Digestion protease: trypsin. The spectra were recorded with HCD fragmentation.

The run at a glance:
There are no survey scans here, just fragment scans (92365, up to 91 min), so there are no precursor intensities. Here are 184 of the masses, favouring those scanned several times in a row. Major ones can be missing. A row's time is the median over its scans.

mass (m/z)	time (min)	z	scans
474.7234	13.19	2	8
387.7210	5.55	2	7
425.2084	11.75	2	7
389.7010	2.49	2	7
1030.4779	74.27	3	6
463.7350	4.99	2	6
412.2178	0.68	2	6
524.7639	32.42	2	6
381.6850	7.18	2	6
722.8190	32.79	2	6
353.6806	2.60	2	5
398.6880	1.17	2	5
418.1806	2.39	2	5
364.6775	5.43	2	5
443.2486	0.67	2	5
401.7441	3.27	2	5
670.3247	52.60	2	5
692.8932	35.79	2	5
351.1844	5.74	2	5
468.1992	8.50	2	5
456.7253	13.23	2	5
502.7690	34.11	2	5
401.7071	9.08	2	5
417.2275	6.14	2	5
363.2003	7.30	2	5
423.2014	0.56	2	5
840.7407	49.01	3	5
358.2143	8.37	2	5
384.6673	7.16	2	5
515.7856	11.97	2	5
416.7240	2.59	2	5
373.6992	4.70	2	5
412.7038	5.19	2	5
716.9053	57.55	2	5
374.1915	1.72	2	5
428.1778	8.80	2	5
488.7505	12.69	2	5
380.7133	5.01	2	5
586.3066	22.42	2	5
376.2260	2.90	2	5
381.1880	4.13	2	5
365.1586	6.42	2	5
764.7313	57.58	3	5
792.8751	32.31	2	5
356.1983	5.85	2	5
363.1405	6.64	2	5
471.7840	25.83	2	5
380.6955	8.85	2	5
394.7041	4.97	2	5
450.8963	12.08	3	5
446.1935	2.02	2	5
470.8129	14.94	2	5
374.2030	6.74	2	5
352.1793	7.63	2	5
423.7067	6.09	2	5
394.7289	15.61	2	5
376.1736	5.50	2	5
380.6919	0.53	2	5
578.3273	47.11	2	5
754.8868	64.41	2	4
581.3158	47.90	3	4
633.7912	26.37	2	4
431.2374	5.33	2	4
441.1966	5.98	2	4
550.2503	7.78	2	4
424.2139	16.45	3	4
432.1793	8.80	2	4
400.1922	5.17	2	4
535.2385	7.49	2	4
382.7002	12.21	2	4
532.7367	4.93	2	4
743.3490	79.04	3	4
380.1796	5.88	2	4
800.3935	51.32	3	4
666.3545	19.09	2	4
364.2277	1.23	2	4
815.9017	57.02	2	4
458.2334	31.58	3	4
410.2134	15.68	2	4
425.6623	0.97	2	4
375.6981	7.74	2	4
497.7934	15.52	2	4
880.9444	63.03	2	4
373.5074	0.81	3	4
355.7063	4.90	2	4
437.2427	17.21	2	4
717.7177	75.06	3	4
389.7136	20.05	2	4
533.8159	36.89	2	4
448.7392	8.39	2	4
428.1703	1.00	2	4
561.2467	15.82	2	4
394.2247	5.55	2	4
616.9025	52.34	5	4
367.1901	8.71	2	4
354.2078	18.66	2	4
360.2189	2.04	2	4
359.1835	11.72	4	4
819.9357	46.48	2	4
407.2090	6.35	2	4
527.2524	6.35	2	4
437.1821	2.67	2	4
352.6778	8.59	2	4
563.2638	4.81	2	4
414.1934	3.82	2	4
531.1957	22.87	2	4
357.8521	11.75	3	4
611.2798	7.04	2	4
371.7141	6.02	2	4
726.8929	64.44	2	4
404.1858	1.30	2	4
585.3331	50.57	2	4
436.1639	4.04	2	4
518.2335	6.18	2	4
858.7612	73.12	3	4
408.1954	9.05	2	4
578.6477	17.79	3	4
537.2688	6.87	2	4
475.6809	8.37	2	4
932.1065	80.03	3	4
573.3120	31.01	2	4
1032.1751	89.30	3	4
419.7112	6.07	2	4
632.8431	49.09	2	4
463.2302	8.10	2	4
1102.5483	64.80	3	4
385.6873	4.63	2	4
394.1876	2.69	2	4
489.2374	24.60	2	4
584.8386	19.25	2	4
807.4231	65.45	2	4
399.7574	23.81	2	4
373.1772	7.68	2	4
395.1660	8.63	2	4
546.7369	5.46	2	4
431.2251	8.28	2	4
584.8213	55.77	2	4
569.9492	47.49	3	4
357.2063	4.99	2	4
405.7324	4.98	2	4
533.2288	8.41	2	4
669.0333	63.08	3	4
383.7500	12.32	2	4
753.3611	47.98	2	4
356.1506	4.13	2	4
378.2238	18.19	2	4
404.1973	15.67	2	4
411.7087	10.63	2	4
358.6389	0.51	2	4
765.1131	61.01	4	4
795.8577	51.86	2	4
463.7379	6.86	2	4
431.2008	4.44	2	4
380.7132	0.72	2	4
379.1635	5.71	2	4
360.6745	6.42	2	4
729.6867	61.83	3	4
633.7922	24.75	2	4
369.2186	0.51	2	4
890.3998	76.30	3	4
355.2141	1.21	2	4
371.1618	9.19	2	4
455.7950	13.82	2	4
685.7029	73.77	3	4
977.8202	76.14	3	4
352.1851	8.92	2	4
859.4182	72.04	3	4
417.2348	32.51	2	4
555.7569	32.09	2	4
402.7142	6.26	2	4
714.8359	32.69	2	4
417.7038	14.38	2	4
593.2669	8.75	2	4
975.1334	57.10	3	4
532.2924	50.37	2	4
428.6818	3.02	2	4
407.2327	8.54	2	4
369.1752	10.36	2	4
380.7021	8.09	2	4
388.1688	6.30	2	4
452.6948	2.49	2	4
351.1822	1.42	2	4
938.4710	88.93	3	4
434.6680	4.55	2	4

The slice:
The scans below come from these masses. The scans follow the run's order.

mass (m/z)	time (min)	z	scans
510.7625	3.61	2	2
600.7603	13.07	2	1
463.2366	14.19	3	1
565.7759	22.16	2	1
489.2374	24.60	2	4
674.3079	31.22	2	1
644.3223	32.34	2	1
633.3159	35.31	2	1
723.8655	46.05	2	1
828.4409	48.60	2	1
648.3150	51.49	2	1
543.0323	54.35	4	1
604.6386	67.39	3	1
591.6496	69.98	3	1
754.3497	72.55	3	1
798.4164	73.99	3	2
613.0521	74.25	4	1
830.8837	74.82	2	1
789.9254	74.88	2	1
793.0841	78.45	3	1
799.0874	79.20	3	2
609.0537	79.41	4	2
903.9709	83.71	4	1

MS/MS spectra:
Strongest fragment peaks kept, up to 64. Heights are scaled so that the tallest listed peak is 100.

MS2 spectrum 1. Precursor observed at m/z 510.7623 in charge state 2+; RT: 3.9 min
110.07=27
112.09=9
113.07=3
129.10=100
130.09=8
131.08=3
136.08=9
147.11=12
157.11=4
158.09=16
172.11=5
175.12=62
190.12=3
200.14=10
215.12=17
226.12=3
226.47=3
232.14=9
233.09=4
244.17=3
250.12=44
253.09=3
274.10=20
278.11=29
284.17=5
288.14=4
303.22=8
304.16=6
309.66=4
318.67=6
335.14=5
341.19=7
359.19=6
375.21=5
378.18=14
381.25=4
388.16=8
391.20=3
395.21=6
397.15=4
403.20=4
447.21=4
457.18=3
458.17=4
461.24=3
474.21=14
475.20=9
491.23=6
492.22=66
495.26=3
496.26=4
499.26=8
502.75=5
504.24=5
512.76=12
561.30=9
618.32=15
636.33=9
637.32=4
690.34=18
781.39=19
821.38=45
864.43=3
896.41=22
Labelled peaks: y1 +R at 175.12 | y2 +K at 303.22 | y4 +EE at 561.30 | y5 +E at 690.34 | y6 +M at 821.38 | b2 +AK at 200.14 | y1-H2O at 157.11 | y1-NH3 at 158.09 | Imm-R-NH3 at 112.09
Matches:
  AKMEEEKR (80%)
Probable second peptide in the scan: TGDIHSAGHK [z=2] - y1 at 147.11 | b3 at 274.10 | y2 at 284.17 | y5 at 499.26 | y6 at 636.33 | y8 at 864.43

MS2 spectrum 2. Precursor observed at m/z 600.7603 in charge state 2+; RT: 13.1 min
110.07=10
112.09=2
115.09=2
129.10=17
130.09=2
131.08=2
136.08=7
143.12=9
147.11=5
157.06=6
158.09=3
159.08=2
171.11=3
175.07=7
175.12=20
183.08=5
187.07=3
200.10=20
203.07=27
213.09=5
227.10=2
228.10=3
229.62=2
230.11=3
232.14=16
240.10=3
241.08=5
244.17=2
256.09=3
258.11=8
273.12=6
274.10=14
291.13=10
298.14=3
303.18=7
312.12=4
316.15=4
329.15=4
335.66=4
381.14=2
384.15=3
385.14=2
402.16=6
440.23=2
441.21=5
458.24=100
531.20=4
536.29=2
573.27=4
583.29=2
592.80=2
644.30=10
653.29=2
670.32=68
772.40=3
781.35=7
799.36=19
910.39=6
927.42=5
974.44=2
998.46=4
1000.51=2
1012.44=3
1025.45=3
Labelled peaks: y1 +R at 175.12 | y2 +G at 232.14 | y4 +PE at 458.24 | y5 +D at 573.27 | y6 +P at 670.32 | y6²⁺ at 335.66 | y7 +E at 799.36 | y8 +Q at 927.42 | y9 +A at 998.46 | b2 +SD at 203.07 | b3 +A at 274.10 | b4 +Q at 402.16 | b5 +E at 531.20 | y1-NH3 at 158.09 | y4-H2O at 440.23 | y4-NH3 at 441.21 | y6-NH3 at 653.29 | y7-H2O at 781.35 | y8-NH3 at 910.39 | b3-H2O at 256.09 | b4-H2O at 384.15 | a2 at 175.07 | DA-CO internal at 159.08 | DA internal at 187.07 | AQ internal at 200.10 | PD internal at 213.09 | EP internal at 227.10 | QE-CO internal at 230.11 | QE-H2O internal at 240.10 | QE internal at 258.11 | AQE internal at 329.15 | Imm-R-NH3 at 112.09
Matches:
  SDAQEPDPEGR (99%)

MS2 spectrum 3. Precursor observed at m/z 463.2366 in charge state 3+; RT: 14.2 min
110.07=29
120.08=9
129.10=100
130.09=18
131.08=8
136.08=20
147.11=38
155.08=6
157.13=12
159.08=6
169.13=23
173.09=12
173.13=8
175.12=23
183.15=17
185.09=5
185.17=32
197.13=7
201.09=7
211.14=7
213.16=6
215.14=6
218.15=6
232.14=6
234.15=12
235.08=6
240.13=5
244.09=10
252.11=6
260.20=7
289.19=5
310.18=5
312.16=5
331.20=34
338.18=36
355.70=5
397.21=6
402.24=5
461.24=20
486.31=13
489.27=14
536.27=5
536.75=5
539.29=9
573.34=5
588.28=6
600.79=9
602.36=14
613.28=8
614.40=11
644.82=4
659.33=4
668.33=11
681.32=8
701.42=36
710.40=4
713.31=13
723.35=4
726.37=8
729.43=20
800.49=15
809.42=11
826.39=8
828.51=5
Labelled peaks: y1 +R at 175.12 | y2 +Y at 338.18 | y5 +VED at 681.32 | y6 +K at 809.42 | y10²⁺ at 588.28 | y11²⁺ +L at 644.82 | b2 +VL at 213.16 | b3-H2O at 310.18 | a2 at 185.17 | GGH internal at 252.11 | Imm-H at 110.07 | Imm-Y at 136.08
Matches:
  VLDGGHKVEDYR (99%)

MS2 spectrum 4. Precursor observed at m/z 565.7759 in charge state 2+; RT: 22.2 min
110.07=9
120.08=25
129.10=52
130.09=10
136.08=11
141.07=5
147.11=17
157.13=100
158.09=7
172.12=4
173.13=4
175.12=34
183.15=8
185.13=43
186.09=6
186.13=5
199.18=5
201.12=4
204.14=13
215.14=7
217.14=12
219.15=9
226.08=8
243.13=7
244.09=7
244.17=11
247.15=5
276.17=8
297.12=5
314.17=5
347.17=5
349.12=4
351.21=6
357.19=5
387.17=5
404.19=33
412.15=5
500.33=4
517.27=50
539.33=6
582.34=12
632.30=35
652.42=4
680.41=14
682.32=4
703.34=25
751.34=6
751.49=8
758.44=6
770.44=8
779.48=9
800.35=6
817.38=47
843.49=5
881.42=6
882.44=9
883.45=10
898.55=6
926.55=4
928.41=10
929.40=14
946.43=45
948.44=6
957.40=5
Labelled peaks: y1 +R at 175.12 | y3 +GD at 347.17 | y4 +G at 404.19 | y5 +L at 517.27 | y6 +D at 632.30 | y7 +A at 703.34 | y8 +N at 817.38 | y9 +E at 946.43 | b2 +AL at 185.13 | b3 +E at 314.17 | y1-NH3 at 158.09 | y4-NH3 at 387.17 | y8-NH3 at 800.35 | y9-H2O at 928.41 | y9-NH3 at 929.40 | a2 at 157.13 | NA internal at 186.09 | LE-CO internal at 215.14 | EN-H2O internal at 226.08 | LE internal at 243.13 | EN internal at 244.09
Matches:
  ALENADLGGDR (99%)

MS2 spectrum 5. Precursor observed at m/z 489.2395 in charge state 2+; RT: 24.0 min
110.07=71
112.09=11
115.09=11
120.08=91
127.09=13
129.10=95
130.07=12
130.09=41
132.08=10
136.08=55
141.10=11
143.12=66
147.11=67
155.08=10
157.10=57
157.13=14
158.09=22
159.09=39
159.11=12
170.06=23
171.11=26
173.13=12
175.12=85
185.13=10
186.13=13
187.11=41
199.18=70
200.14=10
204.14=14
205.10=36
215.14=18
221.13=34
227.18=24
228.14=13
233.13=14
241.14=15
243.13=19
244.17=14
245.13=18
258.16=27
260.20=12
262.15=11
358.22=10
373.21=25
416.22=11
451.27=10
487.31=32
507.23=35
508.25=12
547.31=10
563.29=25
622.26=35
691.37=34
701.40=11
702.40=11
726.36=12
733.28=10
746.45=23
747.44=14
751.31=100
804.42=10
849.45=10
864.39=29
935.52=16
Labelled peaks: y1 +R at 175.12 | y2 +S at 262.15 | y4 +MN at 507.23 | y5 +D at 622.26 | y6 +E at 751.31 | y7 +L at 864.39 | b2 +LL at 227.18 | y1-NH3 at 158.09 | y2-NH3 at 245.13 | a2 at 199.18 | Imm-R-NH3 at 112.09
Matches:
  LLEDMNSR (99%)

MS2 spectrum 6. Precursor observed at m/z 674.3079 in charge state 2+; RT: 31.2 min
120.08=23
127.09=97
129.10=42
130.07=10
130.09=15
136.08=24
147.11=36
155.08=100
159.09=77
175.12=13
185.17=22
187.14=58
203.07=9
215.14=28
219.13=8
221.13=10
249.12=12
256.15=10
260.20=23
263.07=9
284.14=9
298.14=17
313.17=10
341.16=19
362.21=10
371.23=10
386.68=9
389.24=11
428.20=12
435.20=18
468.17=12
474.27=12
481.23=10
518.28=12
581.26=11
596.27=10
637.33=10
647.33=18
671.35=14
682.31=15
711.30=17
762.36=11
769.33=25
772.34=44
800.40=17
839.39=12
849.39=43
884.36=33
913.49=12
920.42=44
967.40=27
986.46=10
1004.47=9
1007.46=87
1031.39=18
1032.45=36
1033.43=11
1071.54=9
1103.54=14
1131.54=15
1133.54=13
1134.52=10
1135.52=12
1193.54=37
Labelled peaks: y1 +K at 147.11 | y2 +L at 260.20 | y3 +E at 389.24 | y4 +E at 518.28 | y5 +E at 647.33 | y7 +SD at 849.39 | y8 +A at 920.42 | y9 +S at 1007.46 | y10 +W at 1193.54 | b2 +GP at 155.08 | b3 +W at 341.16 | b4 +S at 428.20 | y1-H2O at 129.10 | y1-NH3 at 130.09 | y3-H2O at 371.23 | a2 at 127.09 | a3 at 313.17 | SD internal at 203.07 | PW-CO internal at 256.15 | PW internal at 284.14 | Imm-W at 159.09
Matches:
  GPWSASDEEELK (99%)
Probable second peptide in the scan: TIFFKDDGNYK [z=2] - b2 at 215.14 | b3 at 362.21 | y5 at 596.27 | y6 at 711.30 | y7 at 839.39 | y8 at 986.46 | y9 at 1133.54

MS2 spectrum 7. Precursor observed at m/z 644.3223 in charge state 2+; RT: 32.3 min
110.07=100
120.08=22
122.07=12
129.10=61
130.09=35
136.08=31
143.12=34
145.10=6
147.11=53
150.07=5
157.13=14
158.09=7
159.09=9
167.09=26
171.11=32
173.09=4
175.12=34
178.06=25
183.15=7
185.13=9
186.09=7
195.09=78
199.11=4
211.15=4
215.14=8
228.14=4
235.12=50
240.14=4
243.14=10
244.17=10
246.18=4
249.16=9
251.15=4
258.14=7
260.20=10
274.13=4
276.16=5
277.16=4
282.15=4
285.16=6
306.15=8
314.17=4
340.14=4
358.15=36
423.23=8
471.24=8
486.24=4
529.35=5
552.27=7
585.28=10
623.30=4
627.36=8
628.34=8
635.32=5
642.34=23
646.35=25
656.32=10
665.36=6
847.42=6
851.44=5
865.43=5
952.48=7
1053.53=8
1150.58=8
Labelled peaks: y1 +K at 147.11 | y2 +E at 276.16 | y3 +F at 423.23 | y4 +E at 552.27 | y5 +I at 665.36 | y6 +W at 851.44 | y7 +T at 952.48 | y8 +T at 1053.53 | y9 +P at 1150.58 | b2 +HP at 235.12 | b5 +TTW at 623.30 | b7 +IE at 865.43 | y1-H2O at 129.10 | y1-NH3 at 130.09 | y2-H2O at 258.14 | b7-H2O at 847.42 | precursor-H2O²⁺ at 635.32 | PTTW internal at 486.24 | Imm-H at 110.07 | Imm-F at 120.08 | Imm-W at 159.09
Matches:
  HPTTWIEFEK (99%)

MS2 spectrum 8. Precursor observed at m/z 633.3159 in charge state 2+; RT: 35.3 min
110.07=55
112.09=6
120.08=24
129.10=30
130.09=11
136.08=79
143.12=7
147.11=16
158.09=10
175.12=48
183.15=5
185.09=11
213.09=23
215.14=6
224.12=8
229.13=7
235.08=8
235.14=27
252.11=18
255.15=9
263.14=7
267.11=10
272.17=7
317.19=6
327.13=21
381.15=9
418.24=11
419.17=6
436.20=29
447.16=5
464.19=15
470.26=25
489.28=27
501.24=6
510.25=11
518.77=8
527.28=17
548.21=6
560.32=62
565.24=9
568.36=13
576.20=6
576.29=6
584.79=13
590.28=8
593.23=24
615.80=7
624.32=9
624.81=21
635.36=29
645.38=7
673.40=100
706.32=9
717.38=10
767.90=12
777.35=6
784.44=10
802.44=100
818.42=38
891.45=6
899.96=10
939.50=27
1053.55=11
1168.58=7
Labelled peaks: y1 +R at 175.12 | y3 +AA at 317.19 | y4 +T at 418.24 | y5 +A at 489.28 | y6 +A at 560.32 | y7 +L at 673.40 | y8 +E at 802.44 | y9 +H at 939.50 | y9²⁺ at 470.26 | y10 +N at 1053.55 | y10²⁺ at 527.28 | y11 +D at 1168.58 | y11²⁺ at 584.79 | b2 +PD at 213.09 | b3 +N at 327.13 | b4 +H at 464.19 | b5 +E at 593.23 | b6 +L at 706.32 | b7 +A at 777.35 | y1-NH3 at 158.09 | y2-NH3 at 229.13 | y8-H2O at 784.44 | y10-NH3²⁺ at 518.77 | b4-NH3 at 447.16 | b5-NH3 at 576.20 | a2 at 185.09 | a4 at 436.20 | a5 at 565.24 | precursor-H2O²⁺ at 624.32 | precursor-NH3²⁺ at 624.81 | NH-CO internal at 224.12 | NH internal at 252.11 | HE internal at 267.11 | NHE internal at 381.15 | Imm-H at 110.07 | Imm-R-NH3 at 112.09
Matches:
  PDNHELAATAAR (99%)

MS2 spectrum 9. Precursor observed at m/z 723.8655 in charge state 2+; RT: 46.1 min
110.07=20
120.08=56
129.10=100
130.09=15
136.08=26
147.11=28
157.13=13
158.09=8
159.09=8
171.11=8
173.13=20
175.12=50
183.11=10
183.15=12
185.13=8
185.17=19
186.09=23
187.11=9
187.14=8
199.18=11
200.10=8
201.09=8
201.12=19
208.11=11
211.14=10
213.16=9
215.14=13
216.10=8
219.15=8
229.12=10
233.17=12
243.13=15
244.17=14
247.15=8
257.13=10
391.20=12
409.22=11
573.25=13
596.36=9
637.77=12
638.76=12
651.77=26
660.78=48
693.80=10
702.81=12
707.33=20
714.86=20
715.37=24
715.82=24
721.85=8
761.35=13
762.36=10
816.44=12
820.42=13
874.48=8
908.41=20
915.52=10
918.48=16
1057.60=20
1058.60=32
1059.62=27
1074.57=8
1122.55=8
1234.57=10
Labelled peaks: y1 +R at 175.12 | y7 at 761.35 | y8 +F at 908.41 | y10 +TL at 1122.55 | y1-NH3 at 158.09 | b2-H2O at 208.11 | b4-NH3 at 409.22 | precursor-H2O²⁺ at 714.86 | Imm-F at 120.08 | precursor-H2O²⁺ 13C at 715.37
Matches:
  QPVTLFGEDDVAR (90%)

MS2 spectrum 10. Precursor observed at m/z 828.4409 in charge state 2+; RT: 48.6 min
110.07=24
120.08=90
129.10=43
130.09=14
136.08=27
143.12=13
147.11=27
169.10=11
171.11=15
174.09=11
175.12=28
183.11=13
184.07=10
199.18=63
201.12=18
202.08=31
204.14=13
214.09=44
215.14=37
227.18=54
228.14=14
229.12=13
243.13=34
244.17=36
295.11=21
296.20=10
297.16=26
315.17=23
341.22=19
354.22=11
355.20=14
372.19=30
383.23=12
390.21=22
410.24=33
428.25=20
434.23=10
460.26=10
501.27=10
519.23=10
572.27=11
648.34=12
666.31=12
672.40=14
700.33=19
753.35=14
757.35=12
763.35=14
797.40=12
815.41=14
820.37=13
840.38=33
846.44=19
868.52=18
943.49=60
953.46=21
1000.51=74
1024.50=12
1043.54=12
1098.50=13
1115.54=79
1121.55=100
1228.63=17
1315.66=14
Labelled peaks: y1 +K at 147.11 | y2 +P at 244.17 | y4 +EQ at 501.27 | y5 +F at 648.34 | y7 +PT at 846.44 | y8 +P at 943.49 | y9 +G at 1000.51 | y10 +D at 1115.54 | y11 +I at 1228.63 | y12 +S at 1315.66 | b2 +LL at 227.18 | b3 +N at 341.22 | b4 +S at 428.25 | y1-H2O at 129.10 | y1-NH3 at 130.09 | y3-H2O at 354.22 | y3-NH3 at 355.20 | b4-H2O at 410.24 | a2 at 199.18 | NS-CO internal at 174.09 | SI-H2O internal at 183.11 | NS-H2O internal at 184.07 | SI internal at 201.12 | NS internal at 202.08 | LN internal at 228.14 | ID internal at 229.12 | LNS-H2O internal at 297.16 | LNS internal at 315.17 | PPTFE internal at 572.27 | PPTFEQ internal at 700.33 | Imm-F at 120.08
Matches:
  LLNSIDGPPTFEQPK (90%)
Probable second peptide in the scan: EIFM[Oxidation]PALSSTMTEGK [z=2] - y2 at 204.14 | b2 at 243.13 | b3 at 390.21 | y4 at 434.23 | y7 at 753.35 | y8 at 840.38 | y9 at 953.46 | y10 at 1024.50 | y11 at 1121.55

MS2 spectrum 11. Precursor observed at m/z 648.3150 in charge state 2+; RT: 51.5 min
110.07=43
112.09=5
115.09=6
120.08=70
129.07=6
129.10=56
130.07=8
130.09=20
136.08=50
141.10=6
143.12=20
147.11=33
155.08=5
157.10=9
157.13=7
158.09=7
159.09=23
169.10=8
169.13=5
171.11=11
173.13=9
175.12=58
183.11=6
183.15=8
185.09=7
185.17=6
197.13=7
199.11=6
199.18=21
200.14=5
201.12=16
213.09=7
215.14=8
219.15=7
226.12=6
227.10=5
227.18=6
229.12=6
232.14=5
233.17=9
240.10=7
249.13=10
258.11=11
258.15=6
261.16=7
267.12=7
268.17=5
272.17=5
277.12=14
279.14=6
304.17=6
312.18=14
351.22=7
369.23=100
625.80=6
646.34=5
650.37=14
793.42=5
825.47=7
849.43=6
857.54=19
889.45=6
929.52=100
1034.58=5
Labelled peaks: nothing assigned
Matches: not identified

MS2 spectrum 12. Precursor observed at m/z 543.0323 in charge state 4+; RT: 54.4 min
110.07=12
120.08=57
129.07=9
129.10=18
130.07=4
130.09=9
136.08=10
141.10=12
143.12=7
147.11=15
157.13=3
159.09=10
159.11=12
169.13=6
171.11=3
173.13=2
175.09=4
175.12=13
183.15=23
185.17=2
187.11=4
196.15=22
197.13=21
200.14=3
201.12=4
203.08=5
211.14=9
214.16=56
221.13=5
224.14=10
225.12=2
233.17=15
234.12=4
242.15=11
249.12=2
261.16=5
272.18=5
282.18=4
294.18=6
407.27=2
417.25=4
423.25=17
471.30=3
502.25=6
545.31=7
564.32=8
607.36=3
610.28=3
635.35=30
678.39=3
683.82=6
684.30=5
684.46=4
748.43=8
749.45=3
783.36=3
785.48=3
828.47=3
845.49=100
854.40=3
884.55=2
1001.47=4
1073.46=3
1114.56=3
Labelled peaks: y1 +K at 147.11 | y4 +PEE at 502.25 | y7 +GSH at 783.36 | y8 +A at 854.40 | y9 +F at 1001.47 | y10 +I at 1114.56 | y1-H2O at 129.10 | y1-NH3 at 130.09 | y2-NH3²⁺ at 130.07 | a2 at 272.18 | Imm-H at 110.07 | Imm-F at 120.08 | Imm-W at 159.09
Matches:
  IWSVLATHFIFAGSHPEEK (90%)

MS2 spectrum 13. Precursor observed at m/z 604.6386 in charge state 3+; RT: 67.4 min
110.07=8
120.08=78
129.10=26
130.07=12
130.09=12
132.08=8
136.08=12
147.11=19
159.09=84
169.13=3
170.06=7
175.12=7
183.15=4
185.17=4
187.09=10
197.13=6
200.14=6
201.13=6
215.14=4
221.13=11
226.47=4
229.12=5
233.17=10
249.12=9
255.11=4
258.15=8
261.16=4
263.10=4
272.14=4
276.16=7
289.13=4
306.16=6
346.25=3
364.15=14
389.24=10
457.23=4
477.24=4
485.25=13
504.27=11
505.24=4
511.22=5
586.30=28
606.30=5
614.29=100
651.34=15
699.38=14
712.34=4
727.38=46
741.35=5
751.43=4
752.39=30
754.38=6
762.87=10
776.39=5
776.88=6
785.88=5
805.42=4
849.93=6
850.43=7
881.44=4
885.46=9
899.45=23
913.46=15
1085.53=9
Labelled peaks: y1 +K at 147.11 | y2 +E at 276.16 | y3 +L at 389.24 | y4 +D at 504.27 | y5 +F at 651.34 | y6 +T at 752.39 | y7 +F at 899.45 | y8 +W at 1085.53 | b2 +N[Deamidated]R at 272.14 | b4 +VN at 485.25 | b5 +E at 614.29 | b6 +I at 727.38 | b7 +W at 913.46 | b7²⁺ at 457.23 | b11²⁺ at 712.34 | y1-H2O at 129.10 | y1-NH3 at 130.09 | y2-H2O at 258.15 | y7-H2O at 881.44 | b2-NH3 at 255.11 | a5 at 586.30 | a6 at 699.38 | a7 at 885.46 | DL-CO internal at 201.13 | FT-CO internal at 221.13 | DL internal at 229.12 | FT internal at 249.12 | FD internal at 263.10 | TFD internal at 364.15 | TFDL internal at 477.24 | FTFD internal at 511.22 | Imm-F at 120.08 | Imm-W at 159.09
Matches:
  N[Deamidated]RVNEIWFTFDLEK (98%)

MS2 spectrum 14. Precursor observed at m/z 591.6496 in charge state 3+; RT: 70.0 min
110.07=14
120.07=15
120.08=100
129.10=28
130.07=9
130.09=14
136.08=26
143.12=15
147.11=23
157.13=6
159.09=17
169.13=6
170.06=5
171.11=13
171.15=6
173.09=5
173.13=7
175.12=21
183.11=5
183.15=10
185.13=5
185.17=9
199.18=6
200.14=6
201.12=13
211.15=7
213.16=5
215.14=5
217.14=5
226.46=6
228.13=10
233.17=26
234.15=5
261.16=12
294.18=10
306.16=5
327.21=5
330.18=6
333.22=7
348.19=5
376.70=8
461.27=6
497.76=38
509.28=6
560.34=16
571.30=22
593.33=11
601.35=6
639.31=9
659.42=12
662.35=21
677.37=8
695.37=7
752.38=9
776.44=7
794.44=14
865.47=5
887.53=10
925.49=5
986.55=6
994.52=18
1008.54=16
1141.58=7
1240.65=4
Labelled peaks: y1 +T at 120.07 | b5 at 639.31 | b6 +L at 752.38 | b6²⁺ at 376.70 | b7 +L at 865.47 | b8 +E at 994.52 | b8²⁺ at 497.76 | b9 +F at 1141.58 | b9²⁺ at 571.30 | b10 +V at 1240.65 | y2-H2O at 215.14 | b11-H2O²⁺ at 662.35 | FVT-H2O internal at 330.18 | FVT internal at 348.19 | Imm-H at 110.07 | Imm-F at 120.08
Matches:
  RDHMVLLEFVTAAGIT (90%)

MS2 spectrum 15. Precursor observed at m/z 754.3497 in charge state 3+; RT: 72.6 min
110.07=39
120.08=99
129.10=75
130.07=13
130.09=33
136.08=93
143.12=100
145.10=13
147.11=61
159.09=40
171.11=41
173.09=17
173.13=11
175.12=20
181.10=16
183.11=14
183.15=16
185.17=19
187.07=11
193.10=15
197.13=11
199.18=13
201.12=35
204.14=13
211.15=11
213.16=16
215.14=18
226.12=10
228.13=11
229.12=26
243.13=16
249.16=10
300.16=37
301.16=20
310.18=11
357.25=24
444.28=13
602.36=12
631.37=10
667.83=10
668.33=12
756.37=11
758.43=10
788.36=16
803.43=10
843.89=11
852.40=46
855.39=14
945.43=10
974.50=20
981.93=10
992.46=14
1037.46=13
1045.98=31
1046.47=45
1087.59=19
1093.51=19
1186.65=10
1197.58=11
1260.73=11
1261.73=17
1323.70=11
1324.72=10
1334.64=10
Labelled peaks: nothing assigned
Matches: no reliable match

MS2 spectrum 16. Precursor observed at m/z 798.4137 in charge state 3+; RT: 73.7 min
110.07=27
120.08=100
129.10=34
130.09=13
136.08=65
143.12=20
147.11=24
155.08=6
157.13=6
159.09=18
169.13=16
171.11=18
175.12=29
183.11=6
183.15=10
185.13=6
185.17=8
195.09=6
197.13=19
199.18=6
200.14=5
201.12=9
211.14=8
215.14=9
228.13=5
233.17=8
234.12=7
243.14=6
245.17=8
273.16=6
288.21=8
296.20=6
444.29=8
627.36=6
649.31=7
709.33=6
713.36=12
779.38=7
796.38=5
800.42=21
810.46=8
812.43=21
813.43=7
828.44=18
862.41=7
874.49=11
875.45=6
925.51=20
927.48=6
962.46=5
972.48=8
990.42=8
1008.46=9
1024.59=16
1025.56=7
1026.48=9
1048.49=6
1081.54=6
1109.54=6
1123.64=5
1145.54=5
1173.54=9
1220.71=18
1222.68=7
Labelled peaks: y1 +R at 175.12 | y4 +GIV at 444.29 | y7 +D[Dehydrated]GD at 713.36 | y8 +V at 812.43 | y9 +L at 925.51 | y10 +V at 1024.59 | y11 +V at 1123.64 | y12 +P at 1220.71 | b5 at 649.31 | b6 +F at 796.38 | b8 +ET at 1026.48 | b9 +F at 1173.54 | b8-H2O at 1008.46 | b9-CH4SO at 1109.54 | a9 at 1145.54 | PVV internal at 296.20 | Imm-F at 120.08
Matches:
  RM[Oxidation]PTFFETFPVVLVD[Dehydrated]GDGIVR (40%)
  RM[Oxidation]PTFFETFPVVLVDGD[Dehydrated]GIVR (40%)

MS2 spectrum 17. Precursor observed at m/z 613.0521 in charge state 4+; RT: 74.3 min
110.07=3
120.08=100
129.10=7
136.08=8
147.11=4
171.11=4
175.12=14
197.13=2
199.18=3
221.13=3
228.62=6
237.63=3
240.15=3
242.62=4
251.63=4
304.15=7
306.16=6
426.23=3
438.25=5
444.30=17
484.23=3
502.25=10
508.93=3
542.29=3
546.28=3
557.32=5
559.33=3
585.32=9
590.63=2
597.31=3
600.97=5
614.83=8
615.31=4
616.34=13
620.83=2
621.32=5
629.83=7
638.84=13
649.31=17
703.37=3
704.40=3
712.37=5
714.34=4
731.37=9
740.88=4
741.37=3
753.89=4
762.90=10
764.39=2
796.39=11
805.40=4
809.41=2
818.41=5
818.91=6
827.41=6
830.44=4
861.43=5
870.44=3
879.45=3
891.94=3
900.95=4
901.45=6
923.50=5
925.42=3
Labelled peaks: nothing assigned
Matches: no peptide assigned

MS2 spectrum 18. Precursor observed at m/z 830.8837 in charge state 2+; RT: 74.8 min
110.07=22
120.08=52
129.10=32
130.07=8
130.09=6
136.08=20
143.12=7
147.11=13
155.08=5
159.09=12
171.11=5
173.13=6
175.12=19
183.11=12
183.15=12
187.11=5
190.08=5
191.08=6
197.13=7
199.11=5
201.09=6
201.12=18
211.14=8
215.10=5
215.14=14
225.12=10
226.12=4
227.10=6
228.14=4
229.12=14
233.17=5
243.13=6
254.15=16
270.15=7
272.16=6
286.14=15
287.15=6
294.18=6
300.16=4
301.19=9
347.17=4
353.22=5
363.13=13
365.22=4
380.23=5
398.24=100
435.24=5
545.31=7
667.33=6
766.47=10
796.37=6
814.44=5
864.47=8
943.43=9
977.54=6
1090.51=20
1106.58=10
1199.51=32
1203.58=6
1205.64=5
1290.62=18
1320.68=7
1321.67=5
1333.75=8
Labelled peaks: y1 +K at 147.11 | y2 +F at 294.18 | y3 +A at 365.22 | y1-H2O at 129.10 | y1-NH3 at 130.09 | a2 at 287.15 | Imm-F at 120.08 | Imm-W at 159.09
Matches:
  QWAEAATDFFEAFK (60%)
  DVENM[Oxidation]YQYLEGRK (5%)

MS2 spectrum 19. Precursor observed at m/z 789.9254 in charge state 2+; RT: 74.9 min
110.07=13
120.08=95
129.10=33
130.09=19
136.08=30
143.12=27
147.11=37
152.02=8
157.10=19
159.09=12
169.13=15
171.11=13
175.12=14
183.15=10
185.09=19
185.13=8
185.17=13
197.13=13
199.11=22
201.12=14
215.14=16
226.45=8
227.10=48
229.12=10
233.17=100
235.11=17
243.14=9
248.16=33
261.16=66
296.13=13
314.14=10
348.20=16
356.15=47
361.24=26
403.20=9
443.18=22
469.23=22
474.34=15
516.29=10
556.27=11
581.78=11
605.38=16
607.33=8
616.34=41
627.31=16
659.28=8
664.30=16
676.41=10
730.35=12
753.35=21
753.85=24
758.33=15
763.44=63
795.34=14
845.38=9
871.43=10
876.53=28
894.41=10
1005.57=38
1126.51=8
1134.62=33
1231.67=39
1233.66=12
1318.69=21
Labelled peaks: y1 +K at 147.11 | y2 +T at 248.16 | y3 +L at 361.24 | y4 +I at 474.34 | y5 +M at 605.38 | y6 +A at 676.41 | y7 +S at 763.44 | y8 +I at 876.53 | y9 +E at 1005.57 | y10 +E at 1134.62 | y11 +P at 1231.67 | y11²⁺ at 616.34 | y12 +S at 1318.69 | b2 +IF at 261.16 | b3 +S at 348.20 | y1-H2O at 129.10 | y1-NH3 at 130.09 | y11-H2O²⁺ at 607.33 | a2 at 233.17 | SP-CO internal at 157.10 | SP internal at 185.09 | LT-H2O internal at 197.13 | PE-CO internal at 199.11 | IS internal at 201.12 | LT internal at 215.14 | PE internal at 227.10 | FS internal at 235.11 | EI internal at 243.14 | SPE-H2O internal at 296.13 | SPE internal at 314.14 | PEE internal at 356.15 | ISAM internal at 403.20 | SPEE internal at 443.18 | PEEI internal at 469.23 | PEEIS internal at 556.27 | PEEISA internal at 627.31 | Imm-F at 120.08
Matches:
  IFSPEEISAMILTK (99%)

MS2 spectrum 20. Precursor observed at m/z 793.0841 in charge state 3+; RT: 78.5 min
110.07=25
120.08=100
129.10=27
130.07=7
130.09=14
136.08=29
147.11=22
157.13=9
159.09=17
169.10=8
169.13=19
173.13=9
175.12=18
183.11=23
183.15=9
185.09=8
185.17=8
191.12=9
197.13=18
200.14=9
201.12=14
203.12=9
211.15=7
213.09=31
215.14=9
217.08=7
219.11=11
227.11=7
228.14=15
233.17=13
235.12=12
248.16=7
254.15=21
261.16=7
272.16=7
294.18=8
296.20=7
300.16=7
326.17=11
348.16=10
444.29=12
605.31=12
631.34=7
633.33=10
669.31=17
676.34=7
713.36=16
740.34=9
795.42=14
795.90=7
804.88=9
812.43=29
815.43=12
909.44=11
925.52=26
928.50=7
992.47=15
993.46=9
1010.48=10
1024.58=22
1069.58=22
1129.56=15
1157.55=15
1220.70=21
Labelled peaks: y1 +R at 175.12 | y4 +GIV at 444.29 | y7 +D[Dehydrated]GD at 713.36 | y8 +V at 812.43 | y9 +L at 925.52 | y10 +V at 1024.58 | y12 +PV at 1220.70 | b5 at 633.33 | b7 +FE at 909.44 | b8 +T at 1010.48 | b9 +F at 1157.55 | y6-NH3²⁺ at 300.16 | b4-NH3²⁺ at 235.12 | b8-H2O at 992.47 | b8-NH3 at 993.46 | a9 at 1129.56 | PVV internal at 296.20 | Imm-F at 120.08
Matches:
  RMPTFFETFPVVLVD[Dehydrated]GDGIVR (45%)
  RMPTFFETFPVVLVDGD[Dehydrated]GIVR (45%)

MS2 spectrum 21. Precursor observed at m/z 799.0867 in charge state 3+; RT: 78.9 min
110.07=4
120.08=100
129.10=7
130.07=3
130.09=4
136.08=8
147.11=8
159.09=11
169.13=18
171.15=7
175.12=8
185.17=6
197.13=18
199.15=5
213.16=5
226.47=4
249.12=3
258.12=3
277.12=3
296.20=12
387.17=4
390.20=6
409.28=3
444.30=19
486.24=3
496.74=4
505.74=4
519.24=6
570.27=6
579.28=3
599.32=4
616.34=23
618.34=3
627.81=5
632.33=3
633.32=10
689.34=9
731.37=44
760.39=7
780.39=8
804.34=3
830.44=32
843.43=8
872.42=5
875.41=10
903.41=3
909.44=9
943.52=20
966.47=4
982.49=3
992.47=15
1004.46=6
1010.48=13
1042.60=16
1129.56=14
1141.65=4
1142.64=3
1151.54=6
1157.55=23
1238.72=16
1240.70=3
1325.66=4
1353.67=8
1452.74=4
Labelled peaks: y1 +R at 175.12 | y4 +GIV at 444.30 | y6 +GD at 616.34 | y7 +D at 731.37 | y8 +V at 830.44 | y9 +L at 943.52 | y10 +V at 1042.60 | y12 +PV at 1238.72 | b5 at 633.32 | b6 +F at 780.39 | b7 +E at 909.44 | b8 +T at 1010.48 | b8²⁺ at 505.74 | b9 +F at 1157.55 | b9²⁺ at 579.28 | b10²⁺ +P at 627.81 | b11 +V at 1353.67 | b12 +V at 1452.74 | y6-NH3 at 599.32 | b8-H2O at 992.47 | b8-H2O²⁺ at 496.74 | b9-H2O²⁺ at 570.27 | a9 at 1129.56 | PV-CO internal at 169.13 | VV-CO internal at 171.15 | VL-CO internal at 185.17 | PV internal at 197.13 | VV internal at 199.15 | VL internal at 213.16 | TF internal at 249.12 | FE internal at 277.12 | PVV internal at 296.20 | PVVL internal at 409.28 | Imm-F at 120.08
Matches:
  RMPTFFETFPVVLVDGDGIVR (99%)

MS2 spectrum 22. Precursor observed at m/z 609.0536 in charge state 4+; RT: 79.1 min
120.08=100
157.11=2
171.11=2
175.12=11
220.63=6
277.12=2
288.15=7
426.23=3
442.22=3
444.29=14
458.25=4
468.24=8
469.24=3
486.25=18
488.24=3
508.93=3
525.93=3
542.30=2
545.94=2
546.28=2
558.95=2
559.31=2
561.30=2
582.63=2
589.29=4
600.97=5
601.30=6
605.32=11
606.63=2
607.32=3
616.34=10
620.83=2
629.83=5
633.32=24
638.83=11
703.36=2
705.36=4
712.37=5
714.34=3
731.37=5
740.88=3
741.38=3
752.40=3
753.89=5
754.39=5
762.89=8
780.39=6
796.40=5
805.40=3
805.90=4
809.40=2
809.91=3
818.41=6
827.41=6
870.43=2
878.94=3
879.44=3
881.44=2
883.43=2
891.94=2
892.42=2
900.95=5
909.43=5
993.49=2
Against scan 21, the neutral mass is about 37.95 Da heavier. Shared peaks include that scan's b5, b6, b7, y1, y4 and y6.
Labelled peaks: y1 +R at 175.12 | y4 +GIV at 444.29 | y6 +GD at 616.34 | y12²⁺ at 638.83 | y13²⁺ +F at 712.37 | y14²⁺ +T at 762.89 | y15²⁺ +E at 827.41 | y16²⁺ +F at 900.95 | b2 +RM at 288.15 | b4 +PT at 486.25 | b5 +F at 633.32 | b6 +F at 780.39 | b7 +E at 909.43 | y1-H2O at 157.11 | y5-NH3 at 542.30 | y12-H2O²⁺ at 629.83 | y13-H2O²⁺ at 703.36 | y14-H2O²⁺ at 753.89 | y15-H2O²⁺ at 818.41 | y16-H2O²⁺ at 891.94 | b4-H2O at 468.24 | a4 at 458.25 | a5 at 605.32 | a7 at 881.44 | GI internal at 171.11 | FE internal at 277.12 | Imm-F at 120.08 | y14-H2O²⁺ 13C at 754.39
Matches:
  RMPTFFETFPVVLVDGDGIVR, carrying a calcium ion in place of two protons (+37.947 Da) at an undetermined site (90%)

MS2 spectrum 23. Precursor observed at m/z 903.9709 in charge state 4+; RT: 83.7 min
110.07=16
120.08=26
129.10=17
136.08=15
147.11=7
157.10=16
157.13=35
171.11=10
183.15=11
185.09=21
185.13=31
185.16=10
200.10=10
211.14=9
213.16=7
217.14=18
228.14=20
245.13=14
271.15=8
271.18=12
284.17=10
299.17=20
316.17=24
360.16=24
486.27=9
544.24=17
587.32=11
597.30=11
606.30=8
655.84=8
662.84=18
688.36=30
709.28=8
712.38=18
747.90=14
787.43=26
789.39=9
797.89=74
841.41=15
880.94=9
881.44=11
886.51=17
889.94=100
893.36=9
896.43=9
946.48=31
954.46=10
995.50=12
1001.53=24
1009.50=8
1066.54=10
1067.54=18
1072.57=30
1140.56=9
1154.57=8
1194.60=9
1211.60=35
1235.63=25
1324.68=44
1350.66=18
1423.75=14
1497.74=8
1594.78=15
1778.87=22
Labelled peaks: y1 +K at 147.11 | y4 +TTH at 486.27 | y5 +T at 587.32 | y6 +T at 688.36 | y7 +V at 787.43 | y8 +V at 886.51 | y9 +D at 1001.53 | y10 +A at 1072.57 | y11 +Y at 1235.63 | y12 +D at 1350.66 | y13 +F at 1497.74 | y14 +P at 1594.78 | y14²⁺ at 797.89 | y15²⁺ +S at 841.41 | y16 +P at 1778.87 | y16²⁺ at 889.94 | y17²⁺ +I at 946.48 | b2 +AI at 185.13 | b3 +M at 316.17 | b9 at 954.46 | b10 +I at 1067.54 | b11 +S at 1154.57 | b12 +G at 1211.60 | b12²⁺ at 606.30 | b13 +L at 1324.68 | b13²⁺ at 662.84 | b14 +V at 1423.75 | b14²⁺ at 712.38 | b15²⁺ +A at 747.90 | y1-H2O at 129.10 | y16-H2O²⁺ at 880.94 | a2 at 157.13 | GV internal at 157.10 | GL internal at 171.11 | IP-CO internal at 183.15 | PS internal at 185.09 | LV-CO internal at 185.16 | AAG internal at 200.10 | IP internal at 211.14 | LV internal at 213.16 | AGV internal at 228.14 | IM internal at 245.13 | VAAG internal at 299.17 | PFD internal at 360.16 | PSPFD internal at 544.24 | PFDYAD internal at 709.28 | Imm-H at 110.07 | Imm-F at 120.08 | Imm-Y at 136.08 | y16-H2O²⁺ 13C at 881.44
Matches:
  AIMLADMAHISGLVAAGVIPSPFDYADVVTTTTHK (99%)

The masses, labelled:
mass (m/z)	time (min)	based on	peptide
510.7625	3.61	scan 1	AKMEEEKR (uncertain)
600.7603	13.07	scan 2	SDAQEPDPEGR
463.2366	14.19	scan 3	VLDGGHKVEDYR
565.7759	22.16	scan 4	ALENADLGGDR
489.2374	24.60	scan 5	LLEDMNSR
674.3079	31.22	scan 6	GPWSASDEEELK
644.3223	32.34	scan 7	HPTTWIEFEK
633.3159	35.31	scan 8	PDNHELAATAAR
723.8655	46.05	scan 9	QPVTLFGEDDVAR
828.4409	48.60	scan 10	LLNSIDGPPTFEQPK
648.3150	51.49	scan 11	unassigned
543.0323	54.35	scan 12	IWSVLATHFIFAGSHPEEK
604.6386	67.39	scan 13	N[Deamidated]RVNEIWFTFDLEK
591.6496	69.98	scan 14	RDHMVLLEFVTAAGIT
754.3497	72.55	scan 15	unassigned
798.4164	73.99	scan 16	RM[Oxidation]PTFFETFPVVLVD[Dehydrated]GDGIVR (site uncertain)
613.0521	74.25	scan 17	unassigned
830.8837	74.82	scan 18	QWAEAATDFFEAFK (uncertain)
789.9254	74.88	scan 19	IFSPEEISAMILTK
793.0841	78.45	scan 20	RMPTFFETFPVVLVD[Dehydrated]GDGIVR (site uncertain)
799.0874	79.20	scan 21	RMPTFFETFPVVLVDGDGIVR
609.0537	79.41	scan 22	RMPTFFETFPVVLVDGDGIVR with a calcium ion in place of two protons (+37.947 Da); the site is not settled
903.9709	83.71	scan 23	AIMLADMAHISGLVAAGVIPSPFDYADVVTTTTHK